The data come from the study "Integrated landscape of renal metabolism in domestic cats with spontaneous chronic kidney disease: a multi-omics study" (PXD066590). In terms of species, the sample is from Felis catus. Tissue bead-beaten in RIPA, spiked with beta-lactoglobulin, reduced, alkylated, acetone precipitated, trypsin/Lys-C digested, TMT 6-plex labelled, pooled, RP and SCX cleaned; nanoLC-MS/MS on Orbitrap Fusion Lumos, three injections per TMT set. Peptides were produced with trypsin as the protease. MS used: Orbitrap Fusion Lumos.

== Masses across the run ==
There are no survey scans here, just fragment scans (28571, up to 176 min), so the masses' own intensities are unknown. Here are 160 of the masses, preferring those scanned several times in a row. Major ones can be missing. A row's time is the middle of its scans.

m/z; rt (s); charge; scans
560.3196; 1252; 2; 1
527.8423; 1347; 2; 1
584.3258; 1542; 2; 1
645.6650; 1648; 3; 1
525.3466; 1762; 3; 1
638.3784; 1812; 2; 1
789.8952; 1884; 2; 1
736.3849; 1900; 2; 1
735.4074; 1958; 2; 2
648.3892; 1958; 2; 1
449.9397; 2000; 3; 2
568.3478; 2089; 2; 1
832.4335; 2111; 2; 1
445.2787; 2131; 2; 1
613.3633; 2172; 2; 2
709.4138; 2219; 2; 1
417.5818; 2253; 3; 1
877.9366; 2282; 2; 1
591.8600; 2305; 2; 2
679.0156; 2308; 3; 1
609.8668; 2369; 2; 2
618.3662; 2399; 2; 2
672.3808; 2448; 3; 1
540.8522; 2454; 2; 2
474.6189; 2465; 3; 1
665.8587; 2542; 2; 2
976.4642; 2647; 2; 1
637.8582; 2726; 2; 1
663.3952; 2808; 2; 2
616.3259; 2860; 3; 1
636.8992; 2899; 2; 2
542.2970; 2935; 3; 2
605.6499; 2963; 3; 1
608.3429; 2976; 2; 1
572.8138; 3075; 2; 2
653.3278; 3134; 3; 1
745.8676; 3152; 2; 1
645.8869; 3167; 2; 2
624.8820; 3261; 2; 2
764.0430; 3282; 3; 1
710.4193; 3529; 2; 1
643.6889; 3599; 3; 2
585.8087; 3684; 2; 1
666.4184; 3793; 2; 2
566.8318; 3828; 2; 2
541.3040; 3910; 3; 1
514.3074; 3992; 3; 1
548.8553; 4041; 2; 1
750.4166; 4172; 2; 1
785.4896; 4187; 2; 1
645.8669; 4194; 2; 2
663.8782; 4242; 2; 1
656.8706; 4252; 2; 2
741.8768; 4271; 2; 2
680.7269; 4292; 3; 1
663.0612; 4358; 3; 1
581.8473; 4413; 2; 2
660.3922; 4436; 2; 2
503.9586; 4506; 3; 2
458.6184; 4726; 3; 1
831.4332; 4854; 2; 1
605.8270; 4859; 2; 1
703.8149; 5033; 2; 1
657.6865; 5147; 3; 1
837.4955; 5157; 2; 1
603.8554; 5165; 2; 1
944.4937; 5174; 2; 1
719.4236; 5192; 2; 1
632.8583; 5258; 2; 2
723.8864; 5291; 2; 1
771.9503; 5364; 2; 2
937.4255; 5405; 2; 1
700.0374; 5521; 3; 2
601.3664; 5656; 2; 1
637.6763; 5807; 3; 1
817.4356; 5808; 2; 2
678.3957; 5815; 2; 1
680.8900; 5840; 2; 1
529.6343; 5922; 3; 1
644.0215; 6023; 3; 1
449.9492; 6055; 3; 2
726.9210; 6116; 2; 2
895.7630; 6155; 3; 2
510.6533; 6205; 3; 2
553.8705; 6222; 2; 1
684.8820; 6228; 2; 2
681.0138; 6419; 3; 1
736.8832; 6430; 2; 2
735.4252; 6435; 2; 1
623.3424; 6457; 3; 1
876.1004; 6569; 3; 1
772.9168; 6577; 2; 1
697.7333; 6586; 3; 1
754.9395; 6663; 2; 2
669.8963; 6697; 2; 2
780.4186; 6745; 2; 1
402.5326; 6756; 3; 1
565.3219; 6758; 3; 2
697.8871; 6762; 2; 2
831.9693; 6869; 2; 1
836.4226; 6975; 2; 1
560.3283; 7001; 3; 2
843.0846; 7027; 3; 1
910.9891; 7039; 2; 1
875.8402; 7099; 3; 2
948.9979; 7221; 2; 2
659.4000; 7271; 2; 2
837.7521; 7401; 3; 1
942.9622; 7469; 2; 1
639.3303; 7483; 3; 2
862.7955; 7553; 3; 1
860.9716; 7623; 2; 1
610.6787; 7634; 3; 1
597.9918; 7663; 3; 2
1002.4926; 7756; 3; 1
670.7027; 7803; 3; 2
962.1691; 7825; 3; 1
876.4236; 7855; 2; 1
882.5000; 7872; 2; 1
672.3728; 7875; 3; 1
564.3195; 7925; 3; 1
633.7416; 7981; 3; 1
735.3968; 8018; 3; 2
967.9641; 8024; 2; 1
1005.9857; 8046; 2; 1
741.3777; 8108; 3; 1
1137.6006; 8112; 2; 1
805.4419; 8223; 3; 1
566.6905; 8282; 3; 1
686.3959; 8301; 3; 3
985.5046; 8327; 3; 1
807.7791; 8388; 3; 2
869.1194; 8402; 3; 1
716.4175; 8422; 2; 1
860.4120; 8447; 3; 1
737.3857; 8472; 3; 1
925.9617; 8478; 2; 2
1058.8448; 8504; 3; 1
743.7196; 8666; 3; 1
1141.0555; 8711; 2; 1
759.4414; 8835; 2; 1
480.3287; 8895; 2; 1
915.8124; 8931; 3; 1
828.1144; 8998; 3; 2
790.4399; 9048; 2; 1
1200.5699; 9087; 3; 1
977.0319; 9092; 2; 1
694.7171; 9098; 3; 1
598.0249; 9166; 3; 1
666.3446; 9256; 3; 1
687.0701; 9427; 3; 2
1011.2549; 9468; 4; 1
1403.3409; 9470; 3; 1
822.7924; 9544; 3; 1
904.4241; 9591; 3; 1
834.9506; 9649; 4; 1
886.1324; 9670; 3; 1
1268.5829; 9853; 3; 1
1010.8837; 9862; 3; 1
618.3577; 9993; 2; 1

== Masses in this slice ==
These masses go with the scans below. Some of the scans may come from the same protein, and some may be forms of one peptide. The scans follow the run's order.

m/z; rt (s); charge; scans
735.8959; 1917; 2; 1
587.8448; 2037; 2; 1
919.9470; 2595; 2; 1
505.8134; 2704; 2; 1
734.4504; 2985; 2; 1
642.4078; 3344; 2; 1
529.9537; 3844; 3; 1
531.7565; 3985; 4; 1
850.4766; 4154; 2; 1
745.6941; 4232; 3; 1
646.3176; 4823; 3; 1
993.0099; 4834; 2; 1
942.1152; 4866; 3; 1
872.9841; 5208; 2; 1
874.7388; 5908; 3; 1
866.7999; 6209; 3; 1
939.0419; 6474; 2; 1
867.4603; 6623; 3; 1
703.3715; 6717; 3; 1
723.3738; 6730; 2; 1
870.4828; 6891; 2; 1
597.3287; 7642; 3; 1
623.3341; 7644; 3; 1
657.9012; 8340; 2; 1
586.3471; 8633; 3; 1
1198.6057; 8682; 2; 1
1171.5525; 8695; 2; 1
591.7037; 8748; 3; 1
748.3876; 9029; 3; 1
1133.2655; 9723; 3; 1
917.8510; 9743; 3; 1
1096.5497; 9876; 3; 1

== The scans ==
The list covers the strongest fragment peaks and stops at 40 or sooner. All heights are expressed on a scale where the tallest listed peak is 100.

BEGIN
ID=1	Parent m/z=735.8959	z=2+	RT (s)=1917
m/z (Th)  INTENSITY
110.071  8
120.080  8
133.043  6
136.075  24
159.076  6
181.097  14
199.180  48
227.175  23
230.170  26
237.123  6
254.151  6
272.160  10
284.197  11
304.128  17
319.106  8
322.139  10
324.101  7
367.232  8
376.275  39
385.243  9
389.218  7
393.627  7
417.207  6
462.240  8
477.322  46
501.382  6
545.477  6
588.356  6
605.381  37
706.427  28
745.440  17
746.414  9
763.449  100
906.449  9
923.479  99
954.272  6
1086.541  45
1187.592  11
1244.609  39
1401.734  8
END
Fragment matches:
Imm-C(cam) 133.043
Imm-Y 136.075
int. GT 159.076
a_2 199.180
b_2 227.175
intact tag 230.170
int. IGT-H2O 254.151
int. IGT 272.160
b_3 284.197
int. GTY-H2O 304.128
int. C[Carbamidomethyl]GT 319.106
int. GTY 322.139
int. YC[Carbamidomethyl] 324.101
b_4-H2O 367.232
y_1 376.275
b_4 385.243
y_6(2+) 462.240
y_2 477.322
y_3-NH3 588.356
y_3 605.381
y_4 706.427
y_5-H2O 745.440
y_5 763.449
y_6-NH3 906.449
y_6 923.479
y_7 1086.541
y_8 1187.592
y_9 1244.609
Top hit: LIGTYC[Carbamidomethyl]GTQTK[TMT6plex]
Certainty: 0.99
Protein: Cubilin (CUBN, A0ABI7YTC7)

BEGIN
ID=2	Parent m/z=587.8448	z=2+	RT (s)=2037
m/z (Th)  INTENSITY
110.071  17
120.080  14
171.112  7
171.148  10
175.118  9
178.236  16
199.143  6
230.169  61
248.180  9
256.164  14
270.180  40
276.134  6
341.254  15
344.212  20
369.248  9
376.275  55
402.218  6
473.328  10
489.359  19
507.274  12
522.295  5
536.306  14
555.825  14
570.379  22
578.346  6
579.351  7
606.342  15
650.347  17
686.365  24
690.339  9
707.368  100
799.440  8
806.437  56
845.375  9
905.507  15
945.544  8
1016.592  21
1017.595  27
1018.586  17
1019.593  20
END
Fragment matches:
b_2 171.112
int. VV-CO 171.148
int. VV 199.143
intact tag 230.169
int. GVV 256.164
b_3 270.180
a_4 341.254
b_4 369.248
y_1 376.275
y_2 536.306
y_3 650.347
y_4-NH3 690.339
y_4 707.368
y_5 806.437
y_6 905.507
Top hit: IGVVVGNC[Carbamidomethyl]K[TMT6plex]
Certainty: 0.99
Protein: Peroxisomal bifunctional enzyme (EHHADH, A0ABI8A615)

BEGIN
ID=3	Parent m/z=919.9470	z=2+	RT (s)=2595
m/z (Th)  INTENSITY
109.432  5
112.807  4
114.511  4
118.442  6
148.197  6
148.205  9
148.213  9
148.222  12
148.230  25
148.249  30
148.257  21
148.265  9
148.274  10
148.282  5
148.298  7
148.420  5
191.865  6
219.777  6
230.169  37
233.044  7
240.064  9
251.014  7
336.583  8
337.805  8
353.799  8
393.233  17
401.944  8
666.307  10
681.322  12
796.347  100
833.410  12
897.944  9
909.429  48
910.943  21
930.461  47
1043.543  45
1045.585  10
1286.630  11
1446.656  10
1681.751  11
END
Fragment matches:
intact tag 230.169
b_1 393.233
b_4 681.322
b_5 796.347
y_9 833.410
b_6 909.429
p-H2O(2+) 910.943
y_10 930.461
y_11 1043.543
y_14 1286.630
y_15 1446.656
Top hit: [TMT6plex]-YC[Carbamidomethyl]GADLPPAGSTTGSR
Certainty: 0.90
Protein: Cubilin (CUBN, A0ABI7YTC7)

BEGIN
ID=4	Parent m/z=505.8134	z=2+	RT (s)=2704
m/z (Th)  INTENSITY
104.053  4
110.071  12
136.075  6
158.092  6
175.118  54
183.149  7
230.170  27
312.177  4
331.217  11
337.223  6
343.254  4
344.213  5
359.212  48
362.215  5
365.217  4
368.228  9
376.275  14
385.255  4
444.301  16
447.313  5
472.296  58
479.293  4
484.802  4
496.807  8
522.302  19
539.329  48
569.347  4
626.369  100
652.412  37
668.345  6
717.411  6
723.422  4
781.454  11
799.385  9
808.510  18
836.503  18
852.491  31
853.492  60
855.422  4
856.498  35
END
Fragment matches:
y_1-NH3 158.092
y_1 175.118
intact tag 230.170
a_1 331.217
b_1 359.212
int. IPGP 365.217
y_3-NH3 368.228
y_3 385.255
a_2 444.301
b_2 472.296
p-H2O(2+) 496.807
y_5-NH3 522.302
y_5 539.329
b_3 569.347
b_4 626.369
y_6 652.412
b_5 723.422
a_6 808.510
b_6 836.503
Top hit: [TMT6plex]-EIPGPIR
Certainty: 0.99
Protein: Cubilin (CUBN, A0ABI7YTC7)

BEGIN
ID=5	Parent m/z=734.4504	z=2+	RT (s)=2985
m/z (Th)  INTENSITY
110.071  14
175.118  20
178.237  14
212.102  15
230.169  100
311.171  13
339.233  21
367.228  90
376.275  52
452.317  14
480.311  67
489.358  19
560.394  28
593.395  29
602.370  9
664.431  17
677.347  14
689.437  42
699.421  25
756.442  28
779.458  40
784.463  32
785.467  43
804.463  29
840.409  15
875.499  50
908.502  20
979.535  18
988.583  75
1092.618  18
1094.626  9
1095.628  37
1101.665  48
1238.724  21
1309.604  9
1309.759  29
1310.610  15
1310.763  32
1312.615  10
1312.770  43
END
Fragment matches:
Imm-H 110.071
intact tag 230.169
a_1 339.233
b_1 367.228
y_1 376.275
a_2 452.317
b_2 480.311
y_2 489.358
y_3 560.394
b_3 593.395
b_4 664.431
y_4 689.437
b_5 779.458
y_5 804.463
y_6 875.499
b_6 908.502
b_7 979.535
y_7 988.583
b_8 1092.618
y_8 1101.665
Top hit: [TMT6plex]-HILADEALK[TMT6plex]
Certainty: 0.99
Protein: Peroxisomal bifunctional enzyme (EHHADH, A0ABI8A615)

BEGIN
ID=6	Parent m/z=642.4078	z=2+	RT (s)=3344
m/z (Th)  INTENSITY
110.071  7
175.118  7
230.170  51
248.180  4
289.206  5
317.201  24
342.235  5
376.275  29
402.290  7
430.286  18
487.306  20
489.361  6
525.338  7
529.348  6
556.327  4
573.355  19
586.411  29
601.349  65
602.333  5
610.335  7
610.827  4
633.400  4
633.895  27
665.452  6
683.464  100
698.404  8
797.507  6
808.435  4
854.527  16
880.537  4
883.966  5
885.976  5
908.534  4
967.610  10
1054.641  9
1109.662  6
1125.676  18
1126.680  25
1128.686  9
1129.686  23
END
Fragment matches:
intact tag 230.170
a_1 289.206
b_1 317.201
y_4(2+) 342.235
y_1 376.275
a_2 402.290
b_2 430.286
b_3 487.306
y_2 489.361
a_4 573.355
y_3 586.411
b_4 601.349
p-H2O(2+) 633.400
p-NH3(2+) 633.895
y_4-H2O 665.452
y_4 683.464
b_5 698.404
y_5 797.507
y_6 854.527
a_7 880.537
b_7 908.534
y_7 967.610
Top hit: [TMT6plex]-SLGNPPLK[TMT6plex]
Certainty: 0.99
Protein: Peroxisomal bifunctional enzyme (EHHADH, A0ABI8A615)

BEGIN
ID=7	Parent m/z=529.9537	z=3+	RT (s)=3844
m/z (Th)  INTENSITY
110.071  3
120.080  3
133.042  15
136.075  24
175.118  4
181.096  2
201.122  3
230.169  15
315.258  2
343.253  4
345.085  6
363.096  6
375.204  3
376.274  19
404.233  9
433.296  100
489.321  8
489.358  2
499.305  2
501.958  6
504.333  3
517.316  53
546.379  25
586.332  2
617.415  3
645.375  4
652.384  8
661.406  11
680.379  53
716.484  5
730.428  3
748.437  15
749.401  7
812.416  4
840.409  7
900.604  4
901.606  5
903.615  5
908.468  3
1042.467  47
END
Fragment matches:
Imm-C(cam) 133.042
Imm-Y 136.075
int. SL 201.122
intact tag 230.169
int. C[Carbamidomethyl]SD-H2O 345.085
int. C[Carbamidomethyl]SD 363.096
y_1 376.274
b_2 404.233
y_2 433.296
a_3 489.321
b_3-H2O 499.305
b_3 517.316
y_3 546.379
a_4 652.384
y_4 661.406
b_4 680.379
y_5-H2O 730.428
y_5 748.437
a_5 812.416
b_5 840.409
y_6 908.468
b_7 1042.467
Top hit: [TMT6plex]-SSLYC[Carbamidomethyl]SDIGK[TMT6plex]
Certainty: 0.99
Protein: 2-oxoadipate dehydrogenase complex component E1 (DHTKD1, A0ABI7Y358)

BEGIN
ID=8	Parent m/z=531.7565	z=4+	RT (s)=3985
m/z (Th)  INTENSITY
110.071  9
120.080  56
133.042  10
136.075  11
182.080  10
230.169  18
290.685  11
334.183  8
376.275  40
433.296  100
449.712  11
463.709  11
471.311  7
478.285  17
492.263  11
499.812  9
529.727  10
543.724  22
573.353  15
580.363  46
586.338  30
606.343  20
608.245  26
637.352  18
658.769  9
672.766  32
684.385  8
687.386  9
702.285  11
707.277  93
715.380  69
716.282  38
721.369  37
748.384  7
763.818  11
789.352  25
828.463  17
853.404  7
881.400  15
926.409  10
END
Fragment matches:
Imm-H 110.071
Imm-F 120.080
Imm-C(cam) 133.042
intact tag 230.169
y_3(2+) 290.685
y_1 376.275
y_2 433.296
b_5(2+) 463.709
b_2 492.263
b_6(2+) 543.724
y_3 580.363
b_7(2+) 608.245
b_8(2+) 672.766
b_9-H2O(2+) 707.277
b_9(2+) 716.282
b_10-H2O(2+) 763.818
b_4 789.352
b_5 926.409
Top hit: [TMT6plex]-FDC[Carbamidomethyl]HHC[Carbamidomethyl]EESLFGK[TMT6plex]
Certainty: 0.99
Protein: LIM zinc-binding domain-containing protein (FHL2, A0ABI7W450)

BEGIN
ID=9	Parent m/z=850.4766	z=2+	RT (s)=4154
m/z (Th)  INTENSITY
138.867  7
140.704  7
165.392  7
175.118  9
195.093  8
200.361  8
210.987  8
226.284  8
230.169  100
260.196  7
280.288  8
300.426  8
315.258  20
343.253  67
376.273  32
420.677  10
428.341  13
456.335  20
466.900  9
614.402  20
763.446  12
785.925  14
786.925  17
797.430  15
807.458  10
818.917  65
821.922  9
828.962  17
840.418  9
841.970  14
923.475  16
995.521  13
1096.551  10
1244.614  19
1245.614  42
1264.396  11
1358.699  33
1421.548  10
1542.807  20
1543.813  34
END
Against scan 1, the neutral mass is about 229.16 Da heavier. Recurring here: scan 1's y_1, y_5, y_6 and y_9. Shifted by that mass: that scan's b_2 to 456.335, b_4 to 614.402.
Fragment matches:
intact tag 230.169
a_1 315.258
b_1 343.253
y_1 376.273
a_2 428.341
b_2 456.335
b_4 614.402
y_5 763.446
y_6 923.475
y_9 1244.614
Top hit: [TMT6plex]-LIGTYC[Carbamidomethyl]GTQTK[TMT6plex]
Certainty: 0.99
Protein: Cubilin (CUBN, A0ABI7YTC7)

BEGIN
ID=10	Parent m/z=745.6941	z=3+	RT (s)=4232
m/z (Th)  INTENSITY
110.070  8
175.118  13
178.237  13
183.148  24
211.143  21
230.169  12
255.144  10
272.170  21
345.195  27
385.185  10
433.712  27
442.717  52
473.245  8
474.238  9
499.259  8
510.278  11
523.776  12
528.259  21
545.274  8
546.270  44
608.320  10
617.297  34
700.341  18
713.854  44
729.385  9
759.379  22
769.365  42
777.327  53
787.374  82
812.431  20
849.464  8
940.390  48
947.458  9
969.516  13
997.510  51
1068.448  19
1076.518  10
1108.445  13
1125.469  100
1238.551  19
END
Fragment matches:
y_1 175.118
int. PL-CO 183.148
int. PL 211.143
intact tag 230.169
y_2-NH3 255.144
y_2 272.170
b_1 345.195
y_4 473.245
b_4-H2O 528.259
b_4 546.270
y_6 617.297
b_6 700.341
a_7 759.379
b_7-H2O 769.365
y_7 777.327
b_7 787.374
y_8 940.390
a_9 969.516
b_9 997.510
y_9 1068.448
y_10-NH3 1108.445
y_10 1125.469
y_11 1238.551
Top hit: [TMT6plex]-N[Deamidated]GGSPGSPLIGQYC[Carbamidomethyl]GSSNPR
Certainty: 0.99
Protein: Cubilin (CUBN, A0ABI7YTC7)

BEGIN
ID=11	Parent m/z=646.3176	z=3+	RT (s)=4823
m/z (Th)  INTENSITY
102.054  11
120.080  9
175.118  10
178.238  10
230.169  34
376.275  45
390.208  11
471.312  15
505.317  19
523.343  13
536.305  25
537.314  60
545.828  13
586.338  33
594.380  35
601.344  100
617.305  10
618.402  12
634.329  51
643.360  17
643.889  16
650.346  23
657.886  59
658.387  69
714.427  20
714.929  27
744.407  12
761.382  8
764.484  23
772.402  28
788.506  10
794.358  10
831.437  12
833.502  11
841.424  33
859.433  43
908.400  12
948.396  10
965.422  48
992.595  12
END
Fragment matches:
Imm-E 102.054
Imm-F 120.080
y_1 175.118
intact tag 230.169
y_3 390.208
b_3 471.312
b_4 586.338
y_5-NH3 617.305
y_5 634.329
b_5 643.360
a_6 744.407
b_6 772.402
y_6 794.358
a_7 831.437
b_7-H2O 841.424
b_7 859.433
y_7 908.400
y_8-NH3 948.396
y_8 965.422
Top hit: [TMT6plex]-AGIDGESIGNC[Carbamidomethyl]PFSQR
Certainty: 0.99
Protein: Chloride intracellular channel protein (CLIC5, A0ABI7Z8C3)

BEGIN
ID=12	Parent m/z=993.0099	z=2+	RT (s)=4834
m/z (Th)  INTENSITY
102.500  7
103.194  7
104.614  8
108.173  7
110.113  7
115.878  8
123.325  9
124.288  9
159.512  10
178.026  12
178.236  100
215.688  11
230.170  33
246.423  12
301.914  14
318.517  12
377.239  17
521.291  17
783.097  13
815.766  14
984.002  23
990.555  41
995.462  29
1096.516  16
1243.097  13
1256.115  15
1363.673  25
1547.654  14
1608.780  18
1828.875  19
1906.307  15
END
Fragment matches:
intact tag 230.170
b_1 377.239
b_3 521.291
p-H2O(2+) 984.002
y_10 990.555
b_8 995.462
b_9 1096.516
y_14 1363.673
y_17 1608.780
Top hit: [TMT6plex]-FSGTNSGN[Deamidated]TATLTISGAR
Certainty: 0.70
Runners-up: none of these (confidence 0.30)
Protein: Ig lambda variable (A0A291NH93), if the peptide is right

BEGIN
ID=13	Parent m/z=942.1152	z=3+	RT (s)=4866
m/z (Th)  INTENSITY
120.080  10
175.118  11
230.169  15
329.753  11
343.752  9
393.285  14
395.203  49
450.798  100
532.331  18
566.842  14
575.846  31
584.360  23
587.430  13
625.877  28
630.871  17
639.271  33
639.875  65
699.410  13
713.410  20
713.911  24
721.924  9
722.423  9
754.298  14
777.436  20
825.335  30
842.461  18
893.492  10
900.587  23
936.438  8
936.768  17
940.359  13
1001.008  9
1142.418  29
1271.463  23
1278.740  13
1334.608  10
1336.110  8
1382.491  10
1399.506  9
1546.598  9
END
Fragment matches:
Imm-F 120.080
y_1 175.118
intact tag 230.169
b_2(2+) 343.752
b_3(2+) 393.285
y_3 395.203
b_4(2+) 450.798
b_5(2+) 532.331
b_6-H2O(2+) 566.842
b_6(2+) 575.846
b_1 587.430
b_7-H2O(2+) 630.871
y_5 639.271
b_7(2+) 639.875
b_8(2+) 713.410
b_8(2+)+i 713.911
y_6 754.298
b_9(2+) 777.436
y_7 825.335
b_4 900.587
p-NH3(3+) 936.438
p-NH3(3+)+i 936.768
y_8 940.359
y_10 1142.418
y_11 1271.463
b_7 1278.740
y_12-NH3 1382.491
y_13 1546.598
Top hit: [TMT6plex]-K[TMT6plex]VVDYSQFQESDDADEDYGR
Certainty: 0.99
Protein: Nuclear casein kinase and cyclin dependent kinase substrate 1 (NUCKS1, A0ABI7XUI0)

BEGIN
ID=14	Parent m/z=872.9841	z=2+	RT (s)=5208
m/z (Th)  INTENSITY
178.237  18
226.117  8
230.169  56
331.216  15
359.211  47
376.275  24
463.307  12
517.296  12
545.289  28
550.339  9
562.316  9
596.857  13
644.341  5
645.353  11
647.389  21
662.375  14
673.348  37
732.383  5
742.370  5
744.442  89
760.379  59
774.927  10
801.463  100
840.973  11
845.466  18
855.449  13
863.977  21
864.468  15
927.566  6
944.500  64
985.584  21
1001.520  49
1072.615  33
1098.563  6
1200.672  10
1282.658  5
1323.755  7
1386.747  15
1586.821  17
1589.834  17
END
Fragment matches:
int. AGP 226.117
intact tag 230.169
a_1 331.216
b_1 359.211
y_1 376.275
y_2 463.307
a_2 517.296
b_2 545.289
y_3 550.339
a_3 645.353
y_4 647.389
b_3 673.348
a_4 732.383
b_4-H2O 742.370
y_5 744.442
b_4 760.379
y_6 801.463
b_5-H2O 855.449
p-H2O(2+) 863.977
p-NH3(2+) 864.468
b_6 944.500
y_8 985.584
b_7 1001.520
y_9 1072.615
y_10 1200.672
b_10 1282.658
y_11 1386.747
Top hit: [TMT6plex]-EWQSLAGPPSSK[TMT6plex]
Certainty: 0.99
Protein: Peroxisomal bifunctional enzyme (EHHADH, A0ABI8A615)

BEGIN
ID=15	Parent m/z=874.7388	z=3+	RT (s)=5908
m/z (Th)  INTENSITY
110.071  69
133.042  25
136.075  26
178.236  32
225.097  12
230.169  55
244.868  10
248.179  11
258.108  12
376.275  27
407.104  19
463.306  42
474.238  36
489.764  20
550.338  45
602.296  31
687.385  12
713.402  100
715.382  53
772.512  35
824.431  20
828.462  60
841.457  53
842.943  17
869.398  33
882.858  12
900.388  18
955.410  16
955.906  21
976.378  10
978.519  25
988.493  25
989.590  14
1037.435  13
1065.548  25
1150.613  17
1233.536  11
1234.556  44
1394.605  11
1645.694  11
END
Fragment matches:
Imm-H 110.071
Imm-C(cam) 133.042
Imm-Y 136.075
int. SH 225.097
intact tag 230.169
y_1 376.275
int. C[Carbamidomethyl]MD 407.104
y_2 463.306
b_2 474.238
y_6(2+) 489.764
y_3 550.338
b_3 602.296
a_4 687.385
y_4 713.402
b_4 715.382
y_5-NH3 824.431
b_5 828.462
y_5 841.457
b_12-NH3(2+) 882.858
b_13(2+) 955.410
b_13(2+)+i 955.906
y_6 978.519
b_6 988.493
y_7 1065.548
b_8 1234.556
Top hit: [TMT6plex]-EDQLLC[Carbamidomethyl]MDC[Carbamidomethyl]YSHQYSSK[TMT6plex]
Certainty: 0.99
Protein: LIM zinc-binding domain-containing protein (FHL2, A0ABI7W450)

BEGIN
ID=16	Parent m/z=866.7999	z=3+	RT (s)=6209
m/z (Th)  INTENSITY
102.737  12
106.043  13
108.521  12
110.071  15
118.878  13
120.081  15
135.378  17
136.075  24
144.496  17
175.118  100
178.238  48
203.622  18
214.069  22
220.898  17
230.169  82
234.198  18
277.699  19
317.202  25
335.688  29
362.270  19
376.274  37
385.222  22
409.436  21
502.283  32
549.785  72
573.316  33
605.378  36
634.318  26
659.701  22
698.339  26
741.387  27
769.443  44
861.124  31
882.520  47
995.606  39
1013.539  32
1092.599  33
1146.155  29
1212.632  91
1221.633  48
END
Fragment matches:
Imm-Y 136.075
y_1 175.118
intact tag 230.169
b_1 317.202
b_3 502.283
y_10(2+) 549.785
b_4 573.316
y_7 741.387
b_6 769.443
p-NH3(3+) 861.124
b_7 882.520
b_8 995.606
y_18(2+) 1013.539
b_21(2+) 1212.632
Top hit: [TMT6plex]-SGQAPVLIIYNDSNRPSGIPDR
Certainty: 0.90
Protein: a variant or close relative of Ig lambda variable (A0A291NH93)

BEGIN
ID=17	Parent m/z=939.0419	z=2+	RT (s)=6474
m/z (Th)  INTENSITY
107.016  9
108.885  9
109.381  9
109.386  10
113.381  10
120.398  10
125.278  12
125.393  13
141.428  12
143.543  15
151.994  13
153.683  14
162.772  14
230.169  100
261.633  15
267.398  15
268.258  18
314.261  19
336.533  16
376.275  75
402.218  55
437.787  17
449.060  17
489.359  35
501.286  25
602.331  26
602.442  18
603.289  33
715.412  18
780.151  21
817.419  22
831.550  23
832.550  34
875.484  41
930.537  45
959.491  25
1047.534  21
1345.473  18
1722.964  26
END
Fragment matches:
intact tag 230.169
y_1 376.275
y_2 489.359
y_3 602.442
b_5 603.289
y_12-NH3(2+) 715.412
b_7 817.419
p-NH3(2+) 930.537
b_9 959.491
Top hit: [TMT6plex]-GGSGDTLAATQSLLK[TMT6plex]
Certainty: 0.90
Runners-up: [TMT6plex]-GDVTITNDGATILK[TMT6plex] via the M+1 peak (confidence 0.05)
The evidence is split between these peptides.
Protein: Spectrin alpha, erythrocytic 1 (SPTA1, A0ABI7X200)

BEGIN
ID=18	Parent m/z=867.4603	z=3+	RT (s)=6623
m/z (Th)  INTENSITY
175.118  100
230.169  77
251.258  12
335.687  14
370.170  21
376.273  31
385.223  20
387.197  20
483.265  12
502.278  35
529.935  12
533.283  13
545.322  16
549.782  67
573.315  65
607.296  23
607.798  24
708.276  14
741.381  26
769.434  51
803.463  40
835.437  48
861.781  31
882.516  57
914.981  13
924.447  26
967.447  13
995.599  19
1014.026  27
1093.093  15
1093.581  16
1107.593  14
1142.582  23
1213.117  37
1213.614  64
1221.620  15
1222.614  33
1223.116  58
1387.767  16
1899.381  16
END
Fragment matches:
y_1 175.118
intact tag 230.169
y_3-NH3 370.170
y_3 387.197
b_3 502.278
a_4 545.322
y_10(2+) 549.782
b_4 573.315
y_11(2+) 607.296
y_11(2+)+i 607.798
y_7 741.381
b_6 769.434
b_7 882.516
b_8 995.599
y_18(2+) 1014.026
b_21(2+) 1213.117
b_21(2+)+i 1213.614
Top hit: [TMT6plex]-SGQAPVLIIYDDSNRPSGIPDR via the M+1 peak
Certainty: 0.65
Runners-up: [TMT6plex]-SGQAPVLIIYN[Deamidated]DSNRPSGIPDR via the M+1 peak (confidence 0.25)

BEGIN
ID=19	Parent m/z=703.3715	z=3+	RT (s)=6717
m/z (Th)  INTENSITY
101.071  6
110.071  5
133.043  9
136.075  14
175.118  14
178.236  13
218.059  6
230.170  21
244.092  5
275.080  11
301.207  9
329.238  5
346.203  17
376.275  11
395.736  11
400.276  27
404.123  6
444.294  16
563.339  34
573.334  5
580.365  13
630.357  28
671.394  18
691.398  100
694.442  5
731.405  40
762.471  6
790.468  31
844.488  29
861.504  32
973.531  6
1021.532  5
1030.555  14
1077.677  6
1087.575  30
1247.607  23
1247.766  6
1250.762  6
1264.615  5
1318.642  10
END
Fragment matches:
Imm-Q 101.071
Imm-C(cam) 133.043
Imm-Y 136.075
y_1 175.118
int. C[Carbamidomethyl]G 218.059
intact tag 230.170
int. GGE 244.092
int. C[Carbamidomethyl]GG 275.080
b_1 301.207
b_2 400.276
int. C[Carbamidomethyl]GGE 404.123
y_4 444.294
b_3 563.339
y_5 573.334
y_6 630.357
b_4 691.398
y_7 731.405
a_5 762.471
b_5 790.468
y_8 844.488
b_6 861.504
y_9 973.531
b_7 1021.532
y_10 1030.555
y_11 1087.575
y_12 1247.607
b_10 1264.615
y_13 1318.642
Top hit: [TMT6plex]-AVYQVAC[Carbamidomethyl]GGELTGEGVIR
Certainty: 0.99
Protein: Cubilin (CUBN, A0ABI7YTC7)

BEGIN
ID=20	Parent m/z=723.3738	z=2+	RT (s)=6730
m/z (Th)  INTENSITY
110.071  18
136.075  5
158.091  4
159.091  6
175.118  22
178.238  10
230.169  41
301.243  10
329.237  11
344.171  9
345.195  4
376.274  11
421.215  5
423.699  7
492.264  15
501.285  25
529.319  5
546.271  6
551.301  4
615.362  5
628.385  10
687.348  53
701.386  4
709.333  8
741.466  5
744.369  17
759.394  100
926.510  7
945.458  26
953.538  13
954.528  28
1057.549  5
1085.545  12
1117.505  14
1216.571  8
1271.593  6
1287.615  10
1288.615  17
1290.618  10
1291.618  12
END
Fragment matches:
y_1-NH3 158.091
Imm-W 159.091
y_1 175.118
intact tag 230.169
a_1 301.243
b_1 329.237
y_2-NH3 344.171
b_3 501.285
b_5 687.348
b_6 744.369
y_6 759.394
y_8 945.458
a_9 1057.549
b_9 1085.545
y_10 1117.505
Top hit: [TMT6plex]-VGDADGPLMWR
Certainty: 0.99
Protein: Cubilin (CUBN, A0ABI7YTC7)

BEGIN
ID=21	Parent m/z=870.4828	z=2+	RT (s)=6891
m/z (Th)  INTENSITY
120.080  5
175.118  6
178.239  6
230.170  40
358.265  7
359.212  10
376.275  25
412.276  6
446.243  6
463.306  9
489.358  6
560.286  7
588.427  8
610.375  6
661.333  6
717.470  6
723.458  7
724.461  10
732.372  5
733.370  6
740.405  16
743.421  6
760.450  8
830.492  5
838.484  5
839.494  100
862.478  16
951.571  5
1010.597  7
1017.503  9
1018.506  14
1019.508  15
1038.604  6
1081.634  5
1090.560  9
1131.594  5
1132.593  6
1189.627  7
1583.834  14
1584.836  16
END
Fragment matches:
Imm-F 120.080
intact tag 230.170
y_1-H2O 358.265
b_1 359.212
y_1 376.275
b_2 446.243
y_2 463.306
b_3 560.286
y_3 610.375
b_4 661.333
y_4 723.458
b_5 732.372
y_5 838.484
y_6 951.571
b_8 1017.503
Top hit: [TMT6plex]-ESNTAGIDIFSK[TMT6plex]
Certainty: 0.99
Protein: Chloride intracellular channel protein (CLIC5, A0ABI7Z8C3)

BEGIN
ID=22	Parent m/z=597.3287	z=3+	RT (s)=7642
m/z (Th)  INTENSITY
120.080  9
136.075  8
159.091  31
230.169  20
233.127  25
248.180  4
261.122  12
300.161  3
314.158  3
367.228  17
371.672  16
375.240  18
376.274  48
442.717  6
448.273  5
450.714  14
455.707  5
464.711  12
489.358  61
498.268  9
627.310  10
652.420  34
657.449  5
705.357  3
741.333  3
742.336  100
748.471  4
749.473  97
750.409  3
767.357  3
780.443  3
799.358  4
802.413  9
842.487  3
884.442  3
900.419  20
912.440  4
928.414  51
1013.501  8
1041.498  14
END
Fragment matches:
Imm-Y 136.075
Imm-W 159.091
intact tag 230.169
int. PY-CO 233.127
int. PY 261.122
b_3(2+) 314.158
b_1 367.228
b_4(2+) 371.672
y_4(2+) 375.240
y_1 376.274
b_5-H2O(2+) 455.707
b_5(2+) 464.711
y_2 489.358
b_2 498.268
b_3 627.310
y_3 652.420
b_4 742.336
y_4 749.473
a_5 900.419
b_5 928.414
a_6 1013.501
b_6 1041.498
Top hit: [TMT6plex]-HMEDWIPYLK[TMT6plex]
Certainty: 0.99
Protein: AB hydrolase-1 domain-containing protein (EPHX2, A0ABI7ZL20)

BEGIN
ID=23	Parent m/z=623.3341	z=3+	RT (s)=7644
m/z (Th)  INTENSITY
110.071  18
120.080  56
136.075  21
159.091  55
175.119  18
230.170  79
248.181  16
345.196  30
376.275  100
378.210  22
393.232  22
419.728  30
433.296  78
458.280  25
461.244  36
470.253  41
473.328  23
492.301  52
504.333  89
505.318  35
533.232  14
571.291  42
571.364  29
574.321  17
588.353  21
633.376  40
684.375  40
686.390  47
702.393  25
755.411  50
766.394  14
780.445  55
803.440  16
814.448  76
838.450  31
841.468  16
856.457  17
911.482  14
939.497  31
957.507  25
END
Fragment matches:
Imm-F 120.080
intact tag 230.170
b_1 345.196
y_1 376.275
y_2 433.296
y_3 504.333
b_3 571.291
y_4 633.376
b_4 684.375
b_5 755.411
y_5 780.445
b_6-H2O 838.450
b_6 856.457
y_6 911.482
b_7-H2O 939.497
b_7 957.507
Top hit: [TMT6plex]-DPELATTMFEAGK[TMT6plex]
Certainty: 0.99
Protein: PDZ domain-containing protein (GIPC2, A0ABI7XIZ9)

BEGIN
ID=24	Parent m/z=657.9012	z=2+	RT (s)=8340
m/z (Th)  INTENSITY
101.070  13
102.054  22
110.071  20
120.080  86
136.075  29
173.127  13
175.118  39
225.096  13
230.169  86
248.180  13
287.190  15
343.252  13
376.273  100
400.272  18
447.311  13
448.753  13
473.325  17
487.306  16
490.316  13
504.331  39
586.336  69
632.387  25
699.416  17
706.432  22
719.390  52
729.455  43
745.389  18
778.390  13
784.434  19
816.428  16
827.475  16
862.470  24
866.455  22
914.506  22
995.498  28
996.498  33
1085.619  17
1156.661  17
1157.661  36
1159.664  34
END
Fragment matches:
Imm-Q 101.070
y_1 175.118
intact tag 230.169
b_1 287.190
b_2 400.272
b_4 586.336
b_5 699.416
y_6 729.455
b_6 827.475
b_7 914.506
Top hit: [TMT6plex]-GLADIQSLLR
Certainty: 0.99
Protein: Spectrin alpha, erythrocytic 1 (SPTA1, A0ABI7X200)

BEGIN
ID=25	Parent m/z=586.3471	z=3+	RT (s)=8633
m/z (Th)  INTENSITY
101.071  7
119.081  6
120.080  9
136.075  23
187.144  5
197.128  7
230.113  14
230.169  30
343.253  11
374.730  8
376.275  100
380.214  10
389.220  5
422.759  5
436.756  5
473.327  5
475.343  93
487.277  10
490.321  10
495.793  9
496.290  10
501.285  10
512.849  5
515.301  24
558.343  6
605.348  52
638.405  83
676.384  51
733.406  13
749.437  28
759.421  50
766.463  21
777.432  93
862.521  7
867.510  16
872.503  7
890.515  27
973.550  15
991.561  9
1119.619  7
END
Fragment matches:
Imm-Q 101.071
Imm-F 120.080
Imm-Y 136.075
int. TQ 230.113
intact tag 230.169
b_1 343.253
y_1 376.275
y_2 475.343
b_2 490.321
b_3 605.348
y_3 638.405
b_4 676.384
y_4-NH3 749.437
b_5-H2O 759.421
y_4 766.463
b_5 777.432
a_6 862.521
y_5 867.510
b_6-H2O 872.503
b_6 890.515
b_7-H2O 973.550
b_7 991.561
b_8 1119.619
Top hit: [TMT6plex]-LFDATLTQYVK[TMT6plex]
Certainty: 0.99
Protein: Tetratricopeptide repeat protein 38 (TTC38, A0ABI8A2M0)

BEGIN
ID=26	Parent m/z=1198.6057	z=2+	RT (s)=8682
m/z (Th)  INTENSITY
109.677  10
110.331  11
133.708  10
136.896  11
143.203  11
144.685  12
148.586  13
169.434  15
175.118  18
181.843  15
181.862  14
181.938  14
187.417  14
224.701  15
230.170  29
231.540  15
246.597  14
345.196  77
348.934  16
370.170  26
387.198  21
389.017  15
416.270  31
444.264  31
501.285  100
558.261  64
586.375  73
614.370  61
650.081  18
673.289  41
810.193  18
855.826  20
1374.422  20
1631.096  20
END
Fragment matches:
y_1 175.118
intact tag 230.170
b_1 345.196
y_3-NH3 370.170
y_3 387.198
a_2 416.270
b_2 444.264
b_3 501.285
y_5 558.261
a_4 586.375
b_4 614.370
Top hit: [TMT6plex]-DVGLPLC[Carbamidomethyl]QALVEAENGNPDR
Certainty: 0.90
Protein: Tetratricopeptide repeat protein 38 (TTC38, A0ABI8A2M0)

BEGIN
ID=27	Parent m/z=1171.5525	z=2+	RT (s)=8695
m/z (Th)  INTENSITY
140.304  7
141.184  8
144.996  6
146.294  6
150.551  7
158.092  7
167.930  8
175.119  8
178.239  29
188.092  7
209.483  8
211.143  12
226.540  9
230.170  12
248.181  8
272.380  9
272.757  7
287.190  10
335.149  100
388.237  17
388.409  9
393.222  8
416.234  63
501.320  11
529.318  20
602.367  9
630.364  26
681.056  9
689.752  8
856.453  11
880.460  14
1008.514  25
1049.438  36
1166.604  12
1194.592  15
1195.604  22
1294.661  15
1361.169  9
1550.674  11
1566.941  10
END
Fragment matches:
y_1-NH3 158.092
y_1 175.119
int. PL 211.143
intact tag 230.170
b_1 287.190
y_2 335.149
a_2 388.237
b_2 416.234
a_3 501.320
b_3 529.318
a_4 602.367
b_4 630.364
b_6 880.460
b_7 1008.514
y_8 1049.438
a_8 1166.604
b_8 1194.592
b_8+i 1195.604
Top hit: [TMT6plex]-GEITYSQWVPLMEEDC[Carbamidomethyl]R
Certainty: 0.99
Protein: AB hydrolase-1 domain-containing protein (EPHX2, A0ABI7ZL20)

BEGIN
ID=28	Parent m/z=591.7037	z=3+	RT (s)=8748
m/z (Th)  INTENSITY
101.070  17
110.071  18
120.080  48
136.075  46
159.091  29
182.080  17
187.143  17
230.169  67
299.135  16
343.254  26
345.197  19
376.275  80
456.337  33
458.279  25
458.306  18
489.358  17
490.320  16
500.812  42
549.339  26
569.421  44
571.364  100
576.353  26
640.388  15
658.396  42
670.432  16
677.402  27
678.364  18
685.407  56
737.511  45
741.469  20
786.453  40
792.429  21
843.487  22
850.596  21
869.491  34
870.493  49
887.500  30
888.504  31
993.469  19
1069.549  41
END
Fragment matches:
intact tag 230.169
b_1 343.254
y_1 376.275
b_2 456.337
b_3 569.421
y_3 576.353
y_4 677.402
b_5 737.511
b_6 850.596
Top hit: [TMT6plex]-ILIPALM[Oxidation]VTAEK[TMT6plex]
Certainty: 0.99
Protein: AB hydrolase-1 domain-containing protein (EPHX2, A0ABI7ZL20)

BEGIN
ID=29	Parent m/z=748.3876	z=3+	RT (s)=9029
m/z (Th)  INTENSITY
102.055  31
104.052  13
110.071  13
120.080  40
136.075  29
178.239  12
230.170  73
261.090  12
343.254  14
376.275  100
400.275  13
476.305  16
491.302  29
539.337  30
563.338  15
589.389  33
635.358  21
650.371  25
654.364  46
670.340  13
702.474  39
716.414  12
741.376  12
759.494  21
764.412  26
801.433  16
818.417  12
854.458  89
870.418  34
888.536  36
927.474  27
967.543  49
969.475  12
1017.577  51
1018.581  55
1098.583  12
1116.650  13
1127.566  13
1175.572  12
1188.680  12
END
Fragment matches:
Imm-E 102.055
Imm-M 104.052
Imm-F 120.080
Imm-Y 136.075
intact tag 230.170
int. ME 261.090
y_1 376.275
b_2 400.275
y_2 491.302
b_3 563.338
b_4 650.371
y_3 654.364
y_4 801.433
b_6 854.458
b_7 967.543
b_8 1098.583
Top hit: [TMT6plex]-GIYSFGLMETNFYDK[TMT6plex]
Certainty: 0.99
Protein: Tetratricopeptide repeat protein 38 (TTC38, A0ABI8A2M0)

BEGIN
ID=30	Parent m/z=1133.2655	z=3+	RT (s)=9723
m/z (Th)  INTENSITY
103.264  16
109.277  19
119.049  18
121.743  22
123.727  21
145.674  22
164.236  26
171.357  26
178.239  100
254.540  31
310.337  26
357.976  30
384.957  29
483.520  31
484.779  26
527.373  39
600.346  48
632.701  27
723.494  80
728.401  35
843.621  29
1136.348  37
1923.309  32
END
Fragment matches:
b_3 527.373
y_5 600.346
b_5 723.494
y_6 728.401
Top hit: [TMT6plex]-ALLPVPDQEGPEEFYVLSEAALAQPQSLR via the M+1 peak
Certainty: 0.50
Runners-up: [TMT6plex]-ALLPVPDQ[Deamidated]EGPEEFYVLSEAALAQPQSLR (confidence 0.05); none of these (confidence 0.45)
Deamidation and a 13C precursor both add about 1 Da.
Protein: UBX domain-containing protein (UBXN6, A0ABI8AR73), if the peptide is right

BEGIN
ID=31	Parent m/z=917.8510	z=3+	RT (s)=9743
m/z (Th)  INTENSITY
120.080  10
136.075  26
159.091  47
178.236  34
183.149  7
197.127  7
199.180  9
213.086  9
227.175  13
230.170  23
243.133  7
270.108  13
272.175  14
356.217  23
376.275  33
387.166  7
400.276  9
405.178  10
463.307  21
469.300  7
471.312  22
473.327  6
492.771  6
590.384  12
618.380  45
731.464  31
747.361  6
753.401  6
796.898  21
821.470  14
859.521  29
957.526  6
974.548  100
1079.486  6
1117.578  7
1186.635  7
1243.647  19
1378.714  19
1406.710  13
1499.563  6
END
Fragment matches:
Imm-Y 136.075
a_2 199.180
b_2 227.175
intact tag 230.170
b_3 356.217
y_1 376.275
y_2 463.307
b_4 469.300
y_5 821.470
Top hit: LLEIIPSQYSSLTTIATVMNLSK[TMT6plex]
Certainty: 0.90
Protein: Peroxisomal bifunctional enzyme (EHHADH, A0ABI8A615)

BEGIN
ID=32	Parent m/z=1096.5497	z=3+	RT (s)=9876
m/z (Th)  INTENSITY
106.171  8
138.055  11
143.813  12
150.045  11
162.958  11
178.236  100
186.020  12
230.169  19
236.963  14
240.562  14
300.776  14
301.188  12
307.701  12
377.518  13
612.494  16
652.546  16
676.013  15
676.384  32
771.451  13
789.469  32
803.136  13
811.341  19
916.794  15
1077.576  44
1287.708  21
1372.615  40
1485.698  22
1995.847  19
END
Fragment matches:
intact tag 230.169
b_4 676.384
b_5-H2O 771.451
b_5 789.469
b_8 1077.576
b_10 1287.708
y_12 1372.615
y_13 1485.698
Top hit: [TMT6plex]-GFLEISNSPLSEEAVLGFEYGMSIESPR
Certainty: 0.60
Runners-up: none of these (confidence 0.40)
Protein: 2-oxoadipate dehydrogenase complex component E1 (DHTKD1, A0ABI7Y358), if the peptide is right

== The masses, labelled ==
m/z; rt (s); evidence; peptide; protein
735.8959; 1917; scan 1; LIGTYC[Carbamidomethyl]GTQTK[TMT6plex]; CUBN
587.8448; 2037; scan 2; IGVVVGNC[Carbamidomethyl]K[TMT6plex]; EHHADH
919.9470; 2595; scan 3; [TMT6plex]-YC[Carbamidomethyl]GADLPPAGSTTGSR; CUBN
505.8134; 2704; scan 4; [TMT6plex]-EIPGPIR; CUBN
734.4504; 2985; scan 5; [TMT6plex]-HILADEALK[TMT6plex]; EHHADH
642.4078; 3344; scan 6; [TMT6plex]-SLGNPPLK[TMT6plex]; EHHADH
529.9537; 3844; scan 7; [TMT6plex]-SSLYC[Carbamidomethyl]SDIGK[TMT6plex]; DHTKD1
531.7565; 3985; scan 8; [TMT6plex]-FDC[Carbamidomethyl]HHC[Carbamidomethyl]EESLFGK[TMT6plex]; FHL2
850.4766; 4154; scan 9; [TMT6plex]-LIGTYC[Carbamidomethyl]GTQTK[TMT6plex]; CUBN
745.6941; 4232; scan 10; [TMT6plex]-N[Deamidated]GGSPGSPLIGQYC[Carbamidomethyl]GSSNPR; CUBN
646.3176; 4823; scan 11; [TMT6plex]-AGIDGESIGNC[Carbamidomethyl]PFSQR; CLIC5
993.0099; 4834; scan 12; [TMT6plex]-FSGTNSGN[Deamidated]TATLTISGAR (uncertain); Ig lambda variable (A0A291NH93), if the peptide is right
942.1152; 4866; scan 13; [TMT6plex]-K[TMT6plex]VVDYSQFQESDDADEDYGR; NUCKS1
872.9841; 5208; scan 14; [TMT6plex]-EWQSLAGPPSSK[TMT6plex]; EHHADH
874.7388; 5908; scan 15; [TMT6plex]-EDQLLC[Carbamidomethyl]MDC[Carbamidomethyl]YSHQYSSK[TMT6plex]; FHL2
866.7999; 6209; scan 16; [TMT6plex]-SGQAPVLIIYNDSNRPSGIPDR; a variant or close relative of Ig lambda variable (A0A291NH93)
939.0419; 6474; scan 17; [TMT6plex]-GGSGDTLAATQSLLK[TMT6plex]; SPTA1
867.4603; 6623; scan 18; [TMT6plex]-SGQAPVLIIYDDSNRPSGIPDR via the M+1 peak (uncertain); -
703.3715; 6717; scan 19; [TMT6plex]-AVYQVAC[Carbamidomethyl]GGELTGEGVIR; CUBN
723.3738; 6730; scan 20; [TMT6plex]-VGDADGPLMWR; CUBN
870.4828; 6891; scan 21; [TMT6plex]-ESNTAGIDIFSK[TMT6plex]; CLIC5
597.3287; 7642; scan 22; [TMT6plex]-HMEDWIPYLK[TMT6plex]; EPHX2
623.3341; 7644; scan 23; [TMT6plex]-DPELATTMFEAGK[TMT6plex]; GIPC2
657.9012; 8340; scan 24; [TMT6plex]-GLADIQSLLR; SPTA1
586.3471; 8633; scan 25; [TMT6plex]-LFDATLTQYVK[TMT6plex]; TTC38
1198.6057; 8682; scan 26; [TMT6plex]-DVGLPLC[Carbamidomethyl]QALVEAENGNPDR; TTC38
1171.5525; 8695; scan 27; [TMT6plex]-GEITYSQWVPLMEEDC[Carbamidomethyl]R; EPHX2
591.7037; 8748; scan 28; [TMT6plex]-ILIPALM[Oxidation]VTAEK[TMT6plex]; EPHX2
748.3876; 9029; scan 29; [TMT6plex]-GIYSFGLMETNFYDK[TMT6plex]; TTC38
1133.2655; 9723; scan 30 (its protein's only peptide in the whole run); [TMT6plex]-ALLPVPDQEGPEEFYVLSEAALAQPQSLR via the M+1 peak (uncertain); UBXN6, if the peptide is right (rests on one peptide)
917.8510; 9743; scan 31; LLEIIPSQYSSLTTIATVMNLSK[TMT6plex]; EHHADH
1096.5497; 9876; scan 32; [TMT6plex]-GFLEISNSPLSEEAVLGFEYGMSIESPR (uncertain); DHTKD1, if the peptide is right

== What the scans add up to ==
- Scans 1, 3, 4, 9, 10, 19 and 20: 6 peptides of Cubilin (CUBN, A0ABI7YTC7). These scans cover residues 807-824, 1347-1362, 1919-1929, 2054-2060, 2634-2644 and 2748-2767 of its 3620 residues.
- Scans 2, 5, 6, 14 and 31: 5 peptides of Peroxisomal bifunctional enzyme (EHHADH, A0ABI8A615). These scans cover residues 240-248, 525-547, 552-560 and 786-805 of its 806 residues.
- Scans 8 and 15: 2 peptides of LIM zinc-binding domain-containing protein (FHL2, A0ABI7W450). These scans cover residues 6-18 and 85-101 of its 280 residues.
- Scans 11 and 21: 2 peptides of Chloride intracellular channel protein (CLIC5, A0ABI7Z8C3). These scans cover residues 208-223 and 296-307 of its 438 residues.
- Scans 17 and 24: 2 peptides of Spectrin alpha, erythrocytic 1 (SPTA1, A0ABI7X200). These scans cover residues 709-718 and 1864-1878 of its 2436 residues.
- Scans 22, 27 and 28: 3 peptides of AB hydrolase-1 domain-containing protein (EPHX2, A0ABI7ZL20). These scans cover residues 56-72, 483-494 and 505-514 of its 554 residues.
- Scans 25, 26 and 29: 3 peptides of Tetratricopeptide repeat protein 38 (TTC38, A0ABI8A2M0). These scans cover residues 30-40, 184-198 and 334-353 of its 429 residues.